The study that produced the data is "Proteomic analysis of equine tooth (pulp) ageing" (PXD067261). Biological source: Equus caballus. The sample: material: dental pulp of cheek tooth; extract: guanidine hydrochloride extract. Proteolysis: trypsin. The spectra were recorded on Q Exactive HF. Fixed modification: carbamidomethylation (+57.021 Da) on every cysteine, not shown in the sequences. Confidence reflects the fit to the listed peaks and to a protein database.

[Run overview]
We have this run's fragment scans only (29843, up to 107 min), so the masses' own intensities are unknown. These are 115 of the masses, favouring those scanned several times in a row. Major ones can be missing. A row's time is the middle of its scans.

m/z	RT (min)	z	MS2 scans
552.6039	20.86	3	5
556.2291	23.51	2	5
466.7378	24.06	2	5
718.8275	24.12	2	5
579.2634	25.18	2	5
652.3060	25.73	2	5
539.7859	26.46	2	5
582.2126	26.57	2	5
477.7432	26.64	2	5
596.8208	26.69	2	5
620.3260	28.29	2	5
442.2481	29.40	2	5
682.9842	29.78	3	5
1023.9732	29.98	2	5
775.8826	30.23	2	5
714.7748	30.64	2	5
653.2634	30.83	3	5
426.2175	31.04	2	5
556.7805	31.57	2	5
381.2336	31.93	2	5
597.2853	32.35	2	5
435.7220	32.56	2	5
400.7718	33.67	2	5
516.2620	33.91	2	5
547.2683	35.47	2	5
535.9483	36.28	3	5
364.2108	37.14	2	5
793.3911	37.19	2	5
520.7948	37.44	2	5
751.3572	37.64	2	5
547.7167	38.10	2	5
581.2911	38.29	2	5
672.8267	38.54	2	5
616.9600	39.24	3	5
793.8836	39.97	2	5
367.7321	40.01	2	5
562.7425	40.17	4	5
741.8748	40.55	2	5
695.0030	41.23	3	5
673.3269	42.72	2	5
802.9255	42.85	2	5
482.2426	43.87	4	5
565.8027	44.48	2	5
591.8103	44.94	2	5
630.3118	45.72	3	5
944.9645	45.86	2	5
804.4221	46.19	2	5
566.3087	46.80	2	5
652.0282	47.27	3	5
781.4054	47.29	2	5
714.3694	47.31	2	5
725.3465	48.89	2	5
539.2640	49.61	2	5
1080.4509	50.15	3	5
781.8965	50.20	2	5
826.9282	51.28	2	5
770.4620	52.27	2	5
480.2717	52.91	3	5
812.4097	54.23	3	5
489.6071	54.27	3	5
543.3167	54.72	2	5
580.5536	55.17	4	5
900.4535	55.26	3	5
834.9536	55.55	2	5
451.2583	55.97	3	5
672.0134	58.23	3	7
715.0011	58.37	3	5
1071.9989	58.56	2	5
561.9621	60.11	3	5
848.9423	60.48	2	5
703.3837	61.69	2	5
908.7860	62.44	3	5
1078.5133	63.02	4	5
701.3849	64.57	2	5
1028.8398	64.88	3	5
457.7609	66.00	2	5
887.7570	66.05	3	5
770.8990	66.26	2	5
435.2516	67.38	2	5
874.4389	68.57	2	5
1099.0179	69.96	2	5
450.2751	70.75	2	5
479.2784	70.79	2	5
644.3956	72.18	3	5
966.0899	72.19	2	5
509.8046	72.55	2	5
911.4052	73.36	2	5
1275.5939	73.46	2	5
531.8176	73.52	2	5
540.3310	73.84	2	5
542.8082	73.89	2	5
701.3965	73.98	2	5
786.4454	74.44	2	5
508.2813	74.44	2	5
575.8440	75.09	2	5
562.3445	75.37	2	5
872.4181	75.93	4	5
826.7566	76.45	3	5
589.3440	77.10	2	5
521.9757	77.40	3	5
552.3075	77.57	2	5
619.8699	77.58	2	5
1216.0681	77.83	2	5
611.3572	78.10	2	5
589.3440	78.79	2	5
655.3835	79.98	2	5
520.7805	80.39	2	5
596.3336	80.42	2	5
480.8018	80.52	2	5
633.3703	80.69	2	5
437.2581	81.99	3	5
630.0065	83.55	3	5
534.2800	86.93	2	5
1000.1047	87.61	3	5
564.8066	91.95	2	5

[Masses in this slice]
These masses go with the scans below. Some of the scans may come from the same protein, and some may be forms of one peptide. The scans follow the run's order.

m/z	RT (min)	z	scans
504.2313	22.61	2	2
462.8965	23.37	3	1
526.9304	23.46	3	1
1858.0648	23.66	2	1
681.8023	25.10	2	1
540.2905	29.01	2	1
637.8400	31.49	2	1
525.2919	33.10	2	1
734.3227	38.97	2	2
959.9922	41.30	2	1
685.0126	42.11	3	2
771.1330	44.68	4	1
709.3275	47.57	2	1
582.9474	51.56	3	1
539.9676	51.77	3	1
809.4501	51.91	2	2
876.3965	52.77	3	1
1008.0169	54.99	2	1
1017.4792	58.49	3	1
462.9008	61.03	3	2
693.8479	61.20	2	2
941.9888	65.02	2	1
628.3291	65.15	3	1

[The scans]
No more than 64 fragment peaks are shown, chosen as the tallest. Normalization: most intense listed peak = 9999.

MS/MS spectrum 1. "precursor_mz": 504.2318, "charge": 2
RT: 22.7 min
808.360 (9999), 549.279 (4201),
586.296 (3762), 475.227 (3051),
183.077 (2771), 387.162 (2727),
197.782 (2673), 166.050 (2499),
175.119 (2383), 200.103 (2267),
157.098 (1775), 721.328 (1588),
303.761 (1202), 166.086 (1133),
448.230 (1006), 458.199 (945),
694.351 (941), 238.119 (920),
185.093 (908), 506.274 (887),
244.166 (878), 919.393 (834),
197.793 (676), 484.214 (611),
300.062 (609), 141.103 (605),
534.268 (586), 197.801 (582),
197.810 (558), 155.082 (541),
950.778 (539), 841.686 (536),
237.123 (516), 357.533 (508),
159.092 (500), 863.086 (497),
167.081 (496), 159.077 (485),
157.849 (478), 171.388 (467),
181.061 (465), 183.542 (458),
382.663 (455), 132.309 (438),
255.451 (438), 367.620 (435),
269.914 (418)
Identified fragments:
- 175.119: y1
- 448.230: y3
- 549.279: y4
- 721.328: y6
- 808.360: y7
- 200.103: b2
- 919.393: y8-NH3
- 183.077: b2-NH3
- 159.092: Imm-W
Best candidate: AQSGDTSWR [99%]
Protein: Nestin (NES, F6YXF3)

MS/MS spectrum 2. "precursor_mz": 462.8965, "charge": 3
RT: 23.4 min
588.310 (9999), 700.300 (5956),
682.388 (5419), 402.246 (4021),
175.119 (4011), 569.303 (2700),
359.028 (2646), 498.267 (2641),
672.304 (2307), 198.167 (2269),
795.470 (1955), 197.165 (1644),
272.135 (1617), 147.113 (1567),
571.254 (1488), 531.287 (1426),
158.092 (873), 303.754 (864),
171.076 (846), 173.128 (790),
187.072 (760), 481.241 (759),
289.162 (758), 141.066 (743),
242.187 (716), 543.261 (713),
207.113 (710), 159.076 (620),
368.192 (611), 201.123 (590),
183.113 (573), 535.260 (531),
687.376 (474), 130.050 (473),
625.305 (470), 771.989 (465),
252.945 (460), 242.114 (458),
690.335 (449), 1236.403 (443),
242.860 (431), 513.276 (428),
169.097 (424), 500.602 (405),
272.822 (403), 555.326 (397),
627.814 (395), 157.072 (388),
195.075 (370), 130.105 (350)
Identified fragments:
- 175.119: y1
- 289.162: y2
- 402.246: y3
- 531.287: y4
- 588.310: y5
- 687.376: y6
- 571.254: b6
- 700.300: b7
- 158.092: y1-NH3
- 272.135: y2-NH3
- 513.276: y4-H2O
- 627.814: y11-H2O++
- 543.261: a6
- 672.304: a7
- 159.076: GE-CO internal
- 187.072: GE internal
Best candidate: GGNRGEEVGELNR [99%]
Protein: 2',3'-cyclic-nucleotide 3'-phosphodiesterase (CNP, A0A5F5PLR4)

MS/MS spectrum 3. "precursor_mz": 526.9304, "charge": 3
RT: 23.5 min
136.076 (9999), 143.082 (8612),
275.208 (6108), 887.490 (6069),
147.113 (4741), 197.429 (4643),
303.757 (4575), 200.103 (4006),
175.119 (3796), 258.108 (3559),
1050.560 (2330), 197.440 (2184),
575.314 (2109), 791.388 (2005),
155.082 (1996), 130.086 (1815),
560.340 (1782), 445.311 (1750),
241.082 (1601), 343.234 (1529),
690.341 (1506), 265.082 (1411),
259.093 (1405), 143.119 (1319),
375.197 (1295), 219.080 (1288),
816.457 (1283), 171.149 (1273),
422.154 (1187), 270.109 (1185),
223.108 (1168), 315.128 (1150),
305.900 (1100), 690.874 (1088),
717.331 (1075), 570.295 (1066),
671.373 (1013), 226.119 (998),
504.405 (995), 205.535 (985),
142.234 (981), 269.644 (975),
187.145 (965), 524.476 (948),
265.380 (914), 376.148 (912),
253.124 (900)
Identified fragments:
- 147.113: y1
- 275.208: y2
- 445.311: y4
- 560.340: y5
- 816.457: y7
- 887.490: y8
- 1050.560: y9
- 690.341: y12++
- 143.082: b2
- 200.103: b3
- 130.086: y1-NH3
- 671.373: y6-NH3
- 241.082: EE-H2O internal
- 258.108: GAE internal
- 259.093: EE internal
- 315.128: QDA internal
- 422.154: EEY internal
- 136.076: Imm-Y
Best candidate: AAGAEEYAQQDAVKK [99%]
Protein: 2',3'-cyclic-nucleotide 3'-phosphodiesterase (CNP, A0A5F5PLR4)

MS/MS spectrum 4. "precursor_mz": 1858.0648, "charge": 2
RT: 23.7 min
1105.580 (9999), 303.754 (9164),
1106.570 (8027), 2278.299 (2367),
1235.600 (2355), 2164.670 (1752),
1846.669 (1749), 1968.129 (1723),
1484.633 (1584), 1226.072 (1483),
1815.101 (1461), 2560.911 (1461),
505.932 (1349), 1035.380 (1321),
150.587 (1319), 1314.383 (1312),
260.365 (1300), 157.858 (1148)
Identified fragments: none made
Best candidate: none found

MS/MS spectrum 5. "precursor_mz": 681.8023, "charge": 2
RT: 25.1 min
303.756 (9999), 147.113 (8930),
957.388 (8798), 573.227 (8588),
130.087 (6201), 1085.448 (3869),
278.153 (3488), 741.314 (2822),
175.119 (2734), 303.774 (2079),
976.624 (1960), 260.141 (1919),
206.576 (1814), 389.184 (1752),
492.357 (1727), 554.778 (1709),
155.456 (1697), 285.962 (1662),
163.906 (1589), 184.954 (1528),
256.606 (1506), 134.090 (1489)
Identified fragments:
- 147.113: y1
- 278.153: y2
- 573.227: b5
- 741.314: b7
- 957.388: b9
- 1085.448: b10
- 130.087: y1-NH3
- 260.141: y2-H2O
- 389.184: y3-NH3
Best candidate: [Acetyl]-GDSRDPATDQMK [90%]
Protein: Catalase (CAT, F7D854)

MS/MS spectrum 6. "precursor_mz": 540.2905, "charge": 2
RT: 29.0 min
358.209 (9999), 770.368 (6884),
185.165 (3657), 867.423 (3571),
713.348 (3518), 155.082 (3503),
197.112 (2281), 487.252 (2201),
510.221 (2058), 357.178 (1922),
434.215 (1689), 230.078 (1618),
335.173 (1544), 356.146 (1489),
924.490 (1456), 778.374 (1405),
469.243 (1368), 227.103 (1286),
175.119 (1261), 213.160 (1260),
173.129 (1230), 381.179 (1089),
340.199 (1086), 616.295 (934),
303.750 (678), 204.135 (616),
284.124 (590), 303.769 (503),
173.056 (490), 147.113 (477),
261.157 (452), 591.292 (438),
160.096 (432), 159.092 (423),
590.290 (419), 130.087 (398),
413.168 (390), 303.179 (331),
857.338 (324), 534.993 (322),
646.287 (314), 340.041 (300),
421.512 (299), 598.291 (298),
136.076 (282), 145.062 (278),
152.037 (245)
Identified fragments:
- 147.113: y1
- 204.135: y2
- 261.157: y3
- 358.209: y4
- 487.252: y5
- 616.295: y6
- 713.348: y7
- 357.178: y7++
- 770.368: y8
- 867.423: y9
- 434.215: y9++
- 213.160: b2
- 130.087: y1-NH3
- 340.199: y4-H2O
- 469.243: y5-H2O
- 185.165: a2
- 155.082: PG internal
- 227.103: PE internal
- 284.124: GPE internal
- 356.146: PEE internal
- 381.179: PGPE internal
- 413.168: GPEE internal
- 510.221: PGPEE internal
Best candidate: VLPGPEEPGGK [99%]
Protein: Nestin (NES, F6YXF3)

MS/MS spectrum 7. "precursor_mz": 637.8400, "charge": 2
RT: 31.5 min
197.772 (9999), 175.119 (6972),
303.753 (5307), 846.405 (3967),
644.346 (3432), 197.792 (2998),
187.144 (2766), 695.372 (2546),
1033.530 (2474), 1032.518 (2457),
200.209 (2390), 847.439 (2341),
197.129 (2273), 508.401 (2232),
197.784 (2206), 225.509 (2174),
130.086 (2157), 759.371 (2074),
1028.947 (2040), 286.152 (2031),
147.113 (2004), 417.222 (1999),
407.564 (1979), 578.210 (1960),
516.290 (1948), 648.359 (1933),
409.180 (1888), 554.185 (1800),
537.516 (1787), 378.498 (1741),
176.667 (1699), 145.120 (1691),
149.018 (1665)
Identified fragments:
- 175.119: y1
- 417.222: y3
- 516.290: y4
- 644.346: y5
- 759.371: y6
- 846.405: y7
- 286.152: y2-NH3
- 197.129: b2-H2O
- 187.144: a2
Best candidate: LTTLSDQVNQR [99%]
Protein: Unconventional myosin-XVIIIa (MYO18A, A0A3Q2HTL6)

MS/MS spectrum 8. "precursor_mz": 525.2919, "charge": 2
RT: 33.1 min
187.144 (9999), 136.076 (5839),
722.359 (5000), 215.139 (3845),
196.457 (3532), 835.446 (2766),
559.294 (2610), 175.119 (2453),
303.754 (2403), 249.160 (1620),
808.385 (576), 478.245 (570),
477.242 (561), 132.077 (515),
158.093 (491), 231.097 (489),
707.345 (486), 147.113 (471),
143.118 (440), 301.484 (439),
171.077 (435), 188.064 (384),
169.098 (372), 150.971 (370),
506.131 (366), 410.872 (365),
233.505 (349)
Identified fragments: none made
Best candidate: no reliable match

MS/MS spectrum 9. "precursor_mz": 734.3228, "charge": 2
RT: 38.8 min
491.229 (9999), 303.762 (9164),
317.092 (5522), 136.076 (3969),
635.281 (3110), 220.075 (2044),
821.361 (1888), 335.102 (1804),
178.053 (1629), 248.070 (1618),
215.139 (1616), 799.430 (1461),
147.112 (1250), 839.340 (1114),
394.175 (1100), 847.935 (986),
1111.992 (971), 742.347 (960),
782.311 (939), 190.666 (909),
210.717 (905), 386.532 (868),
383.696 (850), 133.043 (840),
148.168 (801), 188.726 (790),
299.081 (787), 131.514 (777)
Identified fragments: none made
Best candidate: none found

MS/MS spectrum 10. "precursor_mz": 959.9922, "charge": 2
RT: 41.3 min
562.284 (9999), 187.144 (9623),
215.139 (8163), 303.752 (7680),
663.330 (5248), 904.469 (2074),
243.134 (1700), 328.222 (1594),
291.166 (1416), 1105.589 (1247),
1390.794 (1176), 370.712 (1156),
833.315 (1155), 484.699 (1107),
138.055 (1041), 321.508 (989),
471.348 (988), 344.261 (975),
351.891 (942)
Identified fragments:
- 291.166: y3
- 562.284: y6
- 663.330: y7
- 904.469: y9
- 215.139: b2
- 328.222: b3
- 187.144: a2
- 243.134: LE internal
Best candidate: TLLEAEN[Deamidated]SRLQTPSSGSK [45%]; TLLEAENSRLQ[Deamidated]TPSSGSK [30%]; TLLEAENSRLQTPSSGSK at M+1 [15%]; none of these [10%]
Protein: Nestin (NES, F6YXF3)

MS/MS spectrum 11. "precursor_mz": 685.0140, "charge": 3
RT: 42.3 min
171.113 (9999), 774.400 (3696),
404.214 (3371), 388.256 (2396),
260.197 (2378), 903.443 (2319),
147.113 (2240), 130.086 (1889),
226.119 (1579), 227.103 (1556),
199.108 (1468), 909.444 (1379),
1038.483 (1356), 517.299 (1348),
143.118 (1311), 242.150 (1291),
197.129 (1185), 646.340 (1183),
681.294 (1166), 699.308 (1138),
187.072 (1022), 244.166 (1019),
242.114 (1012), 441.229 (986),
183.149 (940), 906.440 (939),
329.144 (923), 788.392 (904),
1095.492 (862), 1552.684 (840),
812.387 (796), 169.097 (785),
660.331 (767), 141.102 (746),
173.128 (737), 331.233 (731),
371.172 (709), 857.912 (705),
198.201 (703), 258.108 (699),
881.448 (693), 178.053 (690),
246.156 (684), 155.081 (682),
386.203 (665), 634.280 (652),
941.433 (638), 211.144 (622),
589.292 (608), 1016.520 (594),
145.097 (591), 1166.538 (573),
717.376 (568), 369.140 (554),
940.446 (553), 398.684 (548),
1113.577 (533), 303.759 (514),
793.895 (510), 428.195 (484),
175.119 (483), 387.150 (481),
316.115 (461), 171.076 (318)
Identified fragments:
- 147.113: y1
- 260.197: y2
- 331.233: y3
- 388.256: y4
- 517.299: y5
- 646.340: y6
- 717.376: y7
- 774.400: y8
- 903.443: y9
- 1016.520: y10
- 1113.577: y11
- 857.912: y17++
- 906.440: y18++
- 171.113: b2
- 242.150: b3
- 940.446: b10
- 130.086: y1-NH3
- 143.118: a2
- 141.102: AP-CO internal
- 169.097: AP internal
- 183.149: PL-CO internal
- 187.072: EG internal
- 199.108: PE-CO internal
- 211.144: PL internal
- 226.119: GAP internal
- 227.103: PE internal
- 242.114: GSP internal
- 258.108: EGA internal
- 316.115: EEG internal
- 387.150: EGAE internal
Best candidate: LGAPEGDRGSPLEGAEEGALK [99%]
Protein: Nestin (NES, F6YXF3)

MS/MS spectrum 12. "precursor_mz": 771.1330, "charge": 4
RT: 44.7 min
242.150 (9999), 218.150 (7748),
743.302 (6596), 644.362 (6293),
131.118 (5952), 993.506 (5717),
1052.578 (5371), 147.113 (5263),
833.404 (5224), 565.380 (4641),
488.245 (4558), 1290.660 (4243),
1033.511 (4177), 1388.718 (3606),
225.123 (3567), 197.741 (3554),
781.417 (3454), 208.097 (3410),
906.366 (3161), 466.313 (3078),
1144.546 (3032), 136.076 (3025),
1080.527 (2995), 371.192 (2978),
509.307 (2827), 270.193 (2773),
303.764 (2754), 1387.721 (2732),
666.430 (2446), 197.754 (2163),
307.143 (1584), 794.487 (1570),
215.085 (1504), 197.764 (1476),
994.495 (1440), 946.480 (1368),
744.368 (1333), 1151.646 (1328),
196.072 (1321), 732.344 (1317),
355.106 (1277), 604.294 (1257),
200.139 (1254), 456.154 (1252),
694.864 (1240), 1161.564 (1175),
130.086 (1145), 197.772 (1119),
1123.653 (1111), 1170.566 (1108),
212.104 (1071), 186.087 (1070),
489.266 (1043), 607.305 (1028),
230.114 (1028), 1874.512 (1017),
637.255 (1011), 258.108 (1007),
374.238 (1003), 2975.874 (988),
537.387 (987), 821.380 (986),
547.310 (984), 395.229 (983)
Identified fragments:
- 147.113: y1
- 218.150: y2
- 547.310: y5
- 644.362: y6
- 781.417: y7
- 993.506: y9
- 1080.527: y10
- 1290.660: y12
- 1387.721: y13
- 242.150: b2
- 371.192: b3
- 130.086: y1-NH3
- 200.139: y2-H2O
- 488.245: y9-H2O++
- 225.123: b2-NH3
- 212.104: AGT-H2O internal
- 230.114: AGT internal
- 258.108: EAG internal
- 395.229: PPLS internal
- 607.305: PPLSPD internal
- 637.255: PEDHAS internal
- 1388.718: y13 M+1
Best candidate: LQEAGTGQSPEDHASLAPPLSPDHPSLEAK at M+2 [90%]
Protein: Nestin (NES, F6YXF3)

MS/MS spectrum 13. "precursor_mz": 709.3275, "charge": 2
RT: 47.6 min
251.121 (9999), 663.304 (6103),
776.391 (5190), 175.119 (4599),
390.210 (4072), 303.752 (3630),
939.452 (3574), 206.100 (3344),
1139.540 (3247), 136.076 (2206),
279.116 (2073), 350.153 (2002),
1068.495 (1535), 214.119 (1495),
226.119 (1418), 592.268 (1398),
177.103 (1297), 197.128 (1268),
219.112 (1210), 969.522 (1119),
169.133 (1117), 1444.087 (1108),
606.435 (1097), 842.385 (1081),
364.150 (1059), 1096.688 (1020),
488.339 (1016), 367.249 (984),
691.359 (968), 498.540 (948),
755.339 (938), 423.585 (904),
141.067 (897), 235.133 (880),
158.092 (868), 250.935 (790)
Identified fragments:
- 175.119: y1
- 390.210: y3
- 592.268: y5
- 663.304: y6
- 776.391: y7
- 939.452: y8
- 1068.495: y9
- 1139.540: y10
- 279.116: b2
- 350.153: b3
- 755.339: b6
- 158.092: y1-NH3
- 251.121: a2
- 219.112: FA internal
- 364.150: AEY internal
- 136.076: Imm-Y
Best candidate: MFAEYLASDSQR [99%]
Protein: Coatomer subunit epsilon (COPE, F6Z2I1)

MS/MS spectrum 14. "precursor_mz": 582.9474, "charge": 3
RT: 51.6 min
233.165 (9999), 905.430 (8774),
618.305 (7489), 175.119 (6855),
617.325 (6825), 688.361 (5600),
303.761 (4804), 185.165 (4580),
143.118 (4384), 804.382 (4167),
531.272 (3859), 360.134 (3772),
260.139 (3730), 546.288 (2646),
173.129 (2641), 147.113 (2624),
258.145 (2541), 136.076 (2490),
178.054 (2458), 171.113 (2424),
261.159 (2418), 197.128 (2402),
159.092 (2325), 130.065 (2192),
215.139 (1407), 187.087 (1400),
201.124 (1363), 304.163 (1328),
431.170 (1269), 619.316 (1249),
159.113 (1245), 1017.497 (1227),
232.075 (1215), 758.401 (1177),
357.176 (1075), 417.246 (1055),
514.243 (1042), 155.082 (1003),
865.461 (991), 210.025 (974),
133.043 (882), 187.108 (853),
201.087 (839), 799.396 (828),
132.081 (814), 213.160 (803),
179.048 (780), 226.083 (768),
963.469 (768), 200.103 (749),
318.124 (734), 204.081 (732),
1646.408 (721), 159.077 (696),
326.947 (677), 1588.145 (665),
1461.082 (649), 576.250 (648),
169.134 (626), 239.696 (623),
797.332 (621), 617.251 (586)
Identified fragments:
- 175.119: y1
- 304.163: y2
- 417.246: y3
- 546.288: y4
- 617.325: y5
- 688.361: y6
- 1017.497: y9
- 232.075: b2
- 360.134: b3
- 431.170: b4
- 617.251: b5
- 799.396: y7-NH3
- 133.043: a1
- 204.081: a2
- 159.092: Imm-W
Best candidate: CAQAWLSNQAAELER [99%]
Protein: Nestin (NES, F6YXF3)
Probable second peptide in the scan: FITWSPVCR, 2+, precursor 583.30. Ions: b2 261.159, y4 531.272, y5 618.305, y6 804.382, y7 905.430

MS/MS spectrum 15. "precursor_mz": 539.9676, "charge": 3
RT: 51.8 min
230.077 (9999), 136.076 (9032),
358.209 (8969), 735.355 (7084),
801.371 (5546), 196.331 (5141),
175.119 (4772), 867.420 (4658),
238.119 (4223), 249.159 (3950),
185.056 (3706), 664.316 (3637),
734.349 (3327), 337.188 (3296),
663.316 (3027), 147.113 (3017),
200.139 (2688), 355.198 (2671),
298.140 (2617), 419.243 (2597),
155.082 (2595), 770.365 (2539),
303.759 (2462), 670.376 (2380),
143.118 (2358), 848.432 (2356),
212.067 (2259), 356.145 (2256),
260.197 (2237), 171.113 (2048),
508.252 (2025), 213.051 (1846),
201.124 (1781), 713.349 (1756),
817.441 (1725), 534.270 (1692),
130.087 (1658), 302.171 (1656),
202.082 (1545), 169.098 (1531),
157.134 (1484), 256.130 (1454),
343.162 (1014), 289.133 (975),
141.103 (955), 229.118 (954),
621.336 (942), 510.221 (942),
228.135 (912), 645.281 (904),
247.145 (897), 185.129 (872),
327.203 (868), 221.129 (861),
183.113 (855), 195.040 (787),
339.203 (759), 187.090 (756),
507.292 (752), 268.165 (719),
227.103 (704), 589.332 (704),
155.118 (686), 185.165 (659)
Compared with scan 6, the neutral mass is about 538.31 Da heavier. Shared peaks include that scan's y1, y4, y7, y8 and y9.
Identified fragments:
- 147.113: y1
- 358.209: y4
- 713.349: y7
- 770.365: y8
- 867.420: y9
- 171.113: b2
- 130.087: y1-NH3
- 143.118: a2
Best candidate: VAIPASVLPGPEEPGGK [90%]
Protein: Nestin (NES, F6YXF3)
Probable second peptide in the scan: DNLAEDIMR, 2+, precursor 538.76. Ions: y1 175.119, b2 230.077, b3 343.162, y3 419.243, y4 534.270, y5 663.316, y6 734.349

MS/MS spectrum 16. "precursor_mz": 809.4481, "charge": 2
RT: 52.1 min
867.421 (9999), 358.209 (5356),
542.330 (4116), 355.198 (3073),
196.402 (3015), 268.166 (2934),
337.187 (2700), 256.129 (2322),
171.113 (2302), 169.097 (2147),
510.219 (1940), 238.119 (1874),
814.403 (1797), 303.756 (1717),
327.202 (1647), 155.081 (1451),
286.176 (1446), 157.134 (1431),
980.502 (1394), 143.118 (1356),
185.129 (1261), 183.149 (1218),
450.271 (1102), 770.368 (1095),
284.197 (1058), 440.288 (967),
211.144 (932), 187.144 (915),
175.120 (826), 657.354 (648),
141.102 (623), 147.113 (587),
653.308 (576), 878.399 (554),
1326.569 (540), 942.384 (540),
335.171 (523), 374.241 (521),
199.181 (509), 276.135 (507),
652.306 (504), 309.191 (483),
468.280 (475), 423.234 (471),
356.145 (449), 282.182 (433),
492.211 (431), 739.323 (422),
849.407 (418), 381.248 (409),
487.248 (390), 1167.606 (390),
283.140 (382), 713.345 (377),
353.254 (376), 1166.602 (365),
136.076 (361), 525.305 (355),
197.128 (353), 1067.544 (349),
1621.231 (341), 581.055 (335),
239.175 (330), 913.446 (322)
The same neutral mass as scan 15, in a different charge state and at about the same time. Shared peaks include scan 15's b2, y1, y4, y7, y8 and y9.
Identified fragments:
- 147.113: y1
- 358.209: y4
- 487.248: y5
- 713.345: y7
- 770.368: y8
- 867.421: y9
- 980.502: y10
- 1166.602: y12
- 171.113: b2
- 284.197: b3
- 381.248: b4
- 849.407: y9-H2O
- 143.118: a2
- 353.254: a4
- 238.119: PAS-H2O internal
- 256.129: PAS internal
- 268.166: LPG internal
- 282.182: AIP internal
- 355.198: PASV internal
- 356.145: PEE internal
- 468.280: PASVL internal
- 510.219: PGPEE internal
- 1167.606: y12 M+1
Best candidate: VAIPASVLPGPEEPGGK [99%]
Protein: Nestin (NES, F6YXF3)

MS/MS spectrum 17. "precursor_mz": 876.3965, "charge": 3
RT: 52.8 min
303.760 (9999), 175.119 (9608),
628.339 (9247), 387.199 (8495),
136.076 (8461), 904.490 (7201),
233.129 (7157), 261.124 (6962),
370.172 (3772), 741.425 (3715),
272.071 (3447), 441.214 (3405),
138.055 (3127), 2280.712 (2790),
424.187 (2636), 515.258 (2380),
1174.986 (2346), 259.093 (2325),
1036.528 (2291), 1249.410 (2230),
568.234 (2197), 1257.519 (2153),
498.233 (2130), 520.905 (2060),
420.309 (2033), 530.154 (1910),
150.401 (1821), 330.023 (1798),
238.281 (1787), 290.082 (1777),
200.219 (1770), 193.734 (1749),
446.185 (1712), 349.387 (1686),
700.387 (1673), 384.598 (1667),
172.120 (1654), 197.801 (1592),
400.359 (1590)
Identified fragments: none made
Best candidate: none found

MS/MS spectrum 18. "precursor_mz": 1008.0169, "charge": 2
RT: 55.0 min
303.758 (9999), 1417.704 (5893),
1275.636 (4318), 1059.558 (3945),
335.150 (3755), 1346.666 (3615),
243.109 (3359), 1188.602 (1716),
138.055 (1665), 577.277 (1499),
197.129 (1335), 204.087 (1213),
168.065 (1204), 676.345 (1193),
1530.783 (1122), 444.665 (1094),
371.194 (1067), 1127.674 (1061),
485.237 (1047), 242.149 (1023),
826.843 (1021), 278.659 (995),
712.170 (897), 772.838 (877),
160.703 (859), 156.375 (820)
Identified fragments:
- 335.150: y2
- 577.277: y4
- 676.345: y5
- 1059.558: y9
- 1188.602: y10
- 1275.636: y11
- 1346.666: y12
- 1417.704: y13
- 1530.783: y14
- 371.194: b3
- 485.237: b4
- 242.149: LQ internal
- 243.109: QN internal
Best candidate: ELQNIAASEGQVVVLECR [99%]
Protein: Palladin (PALLD, A0A3Q2HKA8)

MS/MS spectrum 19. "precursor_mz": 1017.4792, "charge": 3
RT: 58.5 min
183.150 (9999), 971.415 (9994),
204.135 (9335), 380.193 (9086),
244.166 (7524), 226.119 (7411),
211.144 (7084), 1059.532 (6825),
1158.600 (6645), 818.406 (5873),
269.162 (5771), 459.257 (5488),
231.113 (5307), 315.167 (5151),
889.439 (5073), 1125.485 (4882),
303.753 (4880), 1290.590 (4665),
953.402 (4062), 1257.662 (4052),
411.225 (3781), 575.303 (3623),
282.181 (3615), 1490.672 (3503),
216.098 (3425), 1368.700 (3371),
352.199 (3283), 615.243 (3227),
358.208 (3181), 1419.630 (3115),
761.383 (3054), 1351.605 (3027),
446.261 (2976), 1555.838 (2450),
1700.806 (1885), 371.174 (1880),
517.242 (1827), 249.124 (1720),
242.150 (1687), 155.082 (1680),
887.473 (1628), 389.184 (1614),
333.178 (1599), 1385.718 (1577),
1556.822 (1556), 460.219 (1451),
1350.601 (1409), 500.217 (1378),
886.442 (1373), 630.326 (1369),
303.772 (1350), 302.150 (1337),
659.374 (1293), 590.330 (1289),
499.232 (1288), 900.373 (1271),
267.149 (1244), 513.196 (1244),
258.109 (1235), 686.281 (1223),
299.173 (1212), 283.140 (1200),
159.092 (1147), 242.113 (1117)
Identified fragments:
- 204.135: y2
- 333.178: y3
- 446.261: y4
- 575.303: y5
- 761.383: y6
- 818.406: y7
- 889.439: y8
- 1290.590: y12
- 1419.630: y13
- 1490.672: y14
- 1700.806: y16
- 900.373: b8
- 971.415: b9
- 1125.485: b11
- 1350.601: b13
- 315.167: y3-H2O
- 953.402: b9-H2O
- 226.119: APG internal
- 258.109: AEG internal
- 282.181: PLA internal
- 283.140: GPQ internal
- 371.174: PIC internal
- 380.193: PGPQ internal
- 411.225: PLAE internal
- 500.217: PICE internal
- 590.330: PGPQPL internal
- 615.243: PICED internal
- 686.281: PICEDA internal
- 159.092: Imm-W
Best candidate: SPTPICEDAPGPQPLAEGSQEAGWELEGK [99%]
Protein: Nestin (NES, F6YXF3)

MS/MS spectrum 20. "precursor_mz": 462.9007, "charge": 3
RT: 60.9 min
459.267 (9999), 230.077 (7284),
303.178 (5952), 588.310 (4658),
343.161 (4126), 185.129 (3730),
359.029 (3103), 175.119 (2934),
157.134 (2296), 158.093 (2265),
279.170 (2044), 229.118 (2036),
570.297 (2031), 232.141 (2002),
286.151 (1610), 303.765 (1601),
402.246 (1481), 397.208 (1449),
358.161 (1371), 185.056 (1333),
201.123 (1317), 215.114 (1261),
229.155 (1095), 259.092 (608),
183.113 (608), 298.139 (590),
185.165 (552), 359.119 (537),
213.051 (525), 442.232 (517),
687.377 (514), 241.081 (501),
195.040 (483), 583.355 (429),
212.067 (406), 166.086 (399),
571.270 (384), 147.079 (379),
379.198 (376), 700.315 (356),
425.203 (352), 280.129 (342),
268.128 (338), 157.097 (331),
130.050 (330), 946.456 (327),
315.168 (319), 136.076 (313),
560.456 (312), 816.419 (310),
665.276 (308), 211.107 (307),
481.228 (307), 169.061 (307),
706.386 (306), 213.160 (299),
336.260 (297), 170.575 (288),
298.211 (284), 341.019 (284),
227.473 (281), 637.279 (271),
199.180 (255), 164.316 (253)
Identified fragments:
- 175.119: y1
- 232.141: y2
- 303.178: y3
- 402.246: y4
- 459.267: y5
- 588.310: y6
- 687.377: y7
- 816.419: y8
- 230.077: b2
- 343.161: b3
- 442.232: b4
- 571.270: b5
- 700.315: b6
- 158.093: y1-NH3
- 215.114: y2-NH3
- 286.151: y3-NH3
- 570.297: y6-H2O
- 212.067: b2-H2O
- 213.051: b2-NH3
- 425.203: b4-NH3
- 315.168: a3
- 157.097: GV internal
- 185.165: LV-CO internal
- 201.123: VE-CO internal
- 211.107: VE-H2O internal
- 213.160: LV internal
- 229.118: VE internal
- 241.081: EE-H2O internal
- 259.092: EE internal
- 358.161: VEE internal
Best candidate: DNLVEEVEGVAGR [99%]
Protein: Nestin (NES, F6YXF3)

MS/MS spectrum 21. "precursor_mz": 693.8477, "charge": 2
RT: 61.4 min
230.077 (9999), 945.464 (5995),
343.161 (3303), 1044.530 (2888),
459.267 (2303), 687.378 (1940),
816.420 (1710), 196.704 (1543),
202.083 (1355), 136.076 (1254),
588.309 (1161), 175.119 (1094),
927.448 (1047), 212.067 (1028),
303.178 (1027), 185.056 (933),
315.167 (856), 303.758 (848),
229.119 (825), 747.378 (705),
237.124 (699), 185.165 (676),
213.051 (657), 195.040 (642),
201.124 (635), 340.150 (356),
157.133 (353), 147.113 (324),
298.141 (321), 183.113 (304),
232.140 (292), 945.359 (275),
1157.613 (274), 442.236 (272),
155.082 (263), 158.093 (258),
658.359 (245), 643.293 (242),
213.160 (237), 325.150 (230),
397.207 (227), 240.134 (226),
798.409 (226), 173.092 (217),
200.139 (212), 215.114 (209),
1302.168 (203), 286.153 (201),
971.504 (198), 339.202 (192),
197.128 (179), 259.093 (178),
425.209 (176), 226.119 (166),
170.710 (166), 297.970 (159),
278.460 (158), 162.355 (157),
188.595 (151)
Same neutral mass as scan 20, in a different charge state. Shared peaks include that scan's b3, y1, y2, y3, y5, y6, y7 and y8.
Identified fragments:
- 175.119: y1
- 232.140: y2
- 303.178: y3
- 459.267: y5
- 588.309: y6
- 687.378: y7
- 816.420: y8
- 945.464: y9
- 1044.530: y10
- 1157.613: y11
- 230.077: b2
- 343.161: b3
- 158.093: y1-NH3
- 215.114: y2-NH3
- 286.153: y3-NH3
- 798.409: y8-H2O
- 927.448: y9-H2O
- 212.067: b2-H2O
- 213.051: b2-NH3
- 325.150: b3-H2O
- 202.083: a2
- 315.167: a3
- 185.165: LV-CO internal
- 201.124: VE-CO internal
- 213.160: LV internal
- 229.119: VE internal
- 259.093: EE internal
Best candidate: DNLVEEVEGVAGR [99%]
Protein: Nestin (NES, F6YXF3)

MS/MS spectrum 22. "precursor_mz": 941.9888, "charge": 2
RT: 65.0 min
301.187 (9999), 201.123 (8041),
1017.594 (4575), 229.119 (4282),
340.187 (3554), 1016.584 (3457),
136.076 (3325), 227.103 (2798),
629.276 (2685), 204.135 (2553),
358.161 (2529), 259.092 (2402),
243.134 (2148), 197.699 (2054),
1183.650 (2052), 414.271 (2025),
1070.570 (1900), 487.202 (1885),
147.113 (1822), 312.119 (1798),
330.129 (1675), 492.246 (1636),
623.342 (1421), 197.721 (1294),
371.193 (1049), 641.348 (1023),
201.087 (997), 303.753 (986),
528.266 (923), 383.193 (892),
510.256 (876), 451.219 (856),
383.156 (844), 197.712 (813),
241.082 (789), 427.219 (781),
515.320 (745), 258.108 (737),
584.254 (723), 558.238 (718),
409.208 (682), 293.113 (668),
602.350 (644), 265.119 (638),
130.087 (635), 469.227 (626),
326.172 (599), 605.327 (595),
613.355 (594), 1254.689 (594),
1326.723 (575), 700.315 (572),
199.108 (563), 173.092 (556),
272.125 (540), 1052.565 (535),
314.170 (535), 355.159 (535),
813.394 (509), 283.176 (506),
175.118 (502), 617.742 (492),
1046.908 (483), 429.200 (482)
Identified fragments:
- 147.113: y1
- 204.135: y2
- 301.187: y3
- 414.271: y4
- 515.320: y5
- 602.350: y6
- 1070.570: y10
- 1183.650: y11
- 1254.689: y12
- 229.119: b2
- 358.161: b3
- 487.202: b4
- 558.238: b5
- 629.276: b6
- 700.315: b7
- 813.394: b8
- 130.087: y1-NH3
- 283.176: y3-H2O
- 1052.565: y10-H2O
- 201.123: a2
- 173.092: EA-CO internal
- 199.108: EP-CO internal
- 201.087: EA internal
- 227.103: EP internal
- 241.082: EE-H2O internal
- 243.134: LE internal
- 259.092: EE internal
- 272.125: EAA internal
- 312.119: EEA-H2O internal
- 314.170: ALE internal
- 330.129: EEA internal
- 340.187: LEP internal
- 427.219: PELS internal
- 469.227: LEPE internal
- 528.266: PELST internal
- 641.348: PELSTL internal
Best candidate: DLEEAAALEPELSTLPGK [99%]
Protein: Nestin (NES, F6YXF3)

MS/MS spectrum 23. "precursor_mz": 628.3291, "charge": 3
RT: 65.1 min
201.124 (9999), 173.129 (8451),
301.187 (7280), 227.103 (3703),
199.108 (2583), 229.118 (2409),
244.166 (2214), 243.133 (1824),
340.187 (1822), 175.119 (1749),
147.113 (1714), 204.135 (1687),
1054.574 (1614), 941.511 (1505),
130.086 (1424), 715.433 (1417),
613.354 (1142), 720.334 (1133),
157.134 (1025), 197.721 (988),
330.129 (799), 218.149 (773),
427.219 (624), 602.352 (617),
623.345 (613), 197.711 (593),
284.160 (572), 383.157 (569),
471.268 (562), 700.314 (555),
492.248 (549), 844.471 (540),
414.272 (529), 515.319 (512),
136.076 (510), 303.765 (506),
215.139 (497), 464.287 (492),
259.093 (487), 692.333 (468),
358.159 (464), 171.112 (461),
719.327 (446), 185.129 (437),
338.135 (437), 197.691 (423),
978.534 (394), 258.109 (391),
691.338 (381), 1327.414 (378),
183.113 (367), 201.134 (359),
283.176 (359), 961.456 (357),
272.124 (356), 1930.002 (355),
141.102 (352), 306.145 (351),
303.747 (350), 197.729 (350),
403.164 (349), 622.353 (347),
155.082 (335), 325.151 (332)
The same neutral mass as scan 22, in a different charge state and at about the same time. Recurring here: scan 22's b3, b7, y1, y2, y3, y4, y5 and y6.
Identified fragments:
- 147.113: y1
- 204.135: y2
- 301.187: y3
- 414.272: y4
- 515.319: y5
- 602.352: y6
- 715.433: y7
- 844.471: y8
- 471.268: y9++
- 229.118: b2
- 358.159: b3
- 700.314: b7
- 130.086: y1-NH3
- 283.176: y3-H2O
- 284.160: y3-NH3
- 201.124: a2
- 272.124: EAA internal
- 330.129: EEA internal
- 340.187: LEP internal
- 427.219: PELS internal
Best candidate: DLEEAAALEPELSTLPGK [99%]
Protein: Nestin (NES, F6YXF3)

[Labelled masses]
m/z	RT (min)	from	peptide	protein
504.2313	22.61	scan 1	AQSGDTSWR	NES
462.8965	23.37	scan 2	GGNRGEEVGELNR	CNP
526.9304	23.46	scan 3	AAGAEEYAQQDAVKK	CNP
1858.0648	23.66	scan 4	unassigned	-
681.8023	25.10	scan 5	[Acetyl]-GDSRDPATDQMK	CAT
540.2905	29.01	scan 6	VLPGPEEPGGK	NES
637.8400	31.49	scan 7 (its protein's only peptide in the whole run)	LTTLSDQVNQR	MYO18A (rests on one peptide)
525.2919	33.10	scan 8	unassigned	-
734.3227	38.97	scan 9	unassigned	-
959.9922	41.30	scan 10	TLLEAEN[Deamidated]SRLQTPSSGSK (uncertain)	NES
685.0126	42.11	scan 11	LGAPEGDRGSPLEGAEEGALK	NES
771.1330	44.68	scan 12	LQEAGTGQSPEDHASLAPPLSPDHPSLEAK at M+2	NES
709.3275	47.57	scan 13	MFAEYLASDSQR	COPE
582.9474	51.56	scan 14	CAQAWLSNQAAELER	NES
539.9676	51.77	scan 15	VAIPASVLPGPEEPGGK	NES
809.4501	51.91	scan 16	VAIPASVLPGPEEPGGK	NES
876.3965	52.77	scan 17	unassigned	-
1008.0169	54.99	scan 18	ELQNIAASEGQVVVLECR	PALLD
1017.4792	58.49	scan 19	SPTPICEDAPGPQPLAEGSQEAGWELEGK	NES
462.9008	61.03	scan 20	DNLVEEVEGVAGR	NES
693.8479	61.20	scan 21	DNLVEEVEGVAGR	NES
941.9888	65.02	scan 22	DLEEAAALEPELSTLPGK	NES
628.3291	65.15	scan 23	DLEEAAALEPELSTLPGK	NES

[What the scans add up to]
- Scans 1, 6, 10, 11, 12, 14, 15, 16, 19, 20, 21, 22 and 23: 10 peptides of Nestin (NES, F6YXF3). These scans cover residues 102-110, 139-151, 178-192, 361-378, 491-537, 1307-1324, 1393-1421 and 1742-1762 of its 1795 residues.
- Scans 2 and 3: 2 peptides of 2',3'-cyclic-nucleotide 3'-phosphodiesterase (CNP, A0A5F5PLR4). These scans cover residues 293-307 and 388-400 of its 452 residues.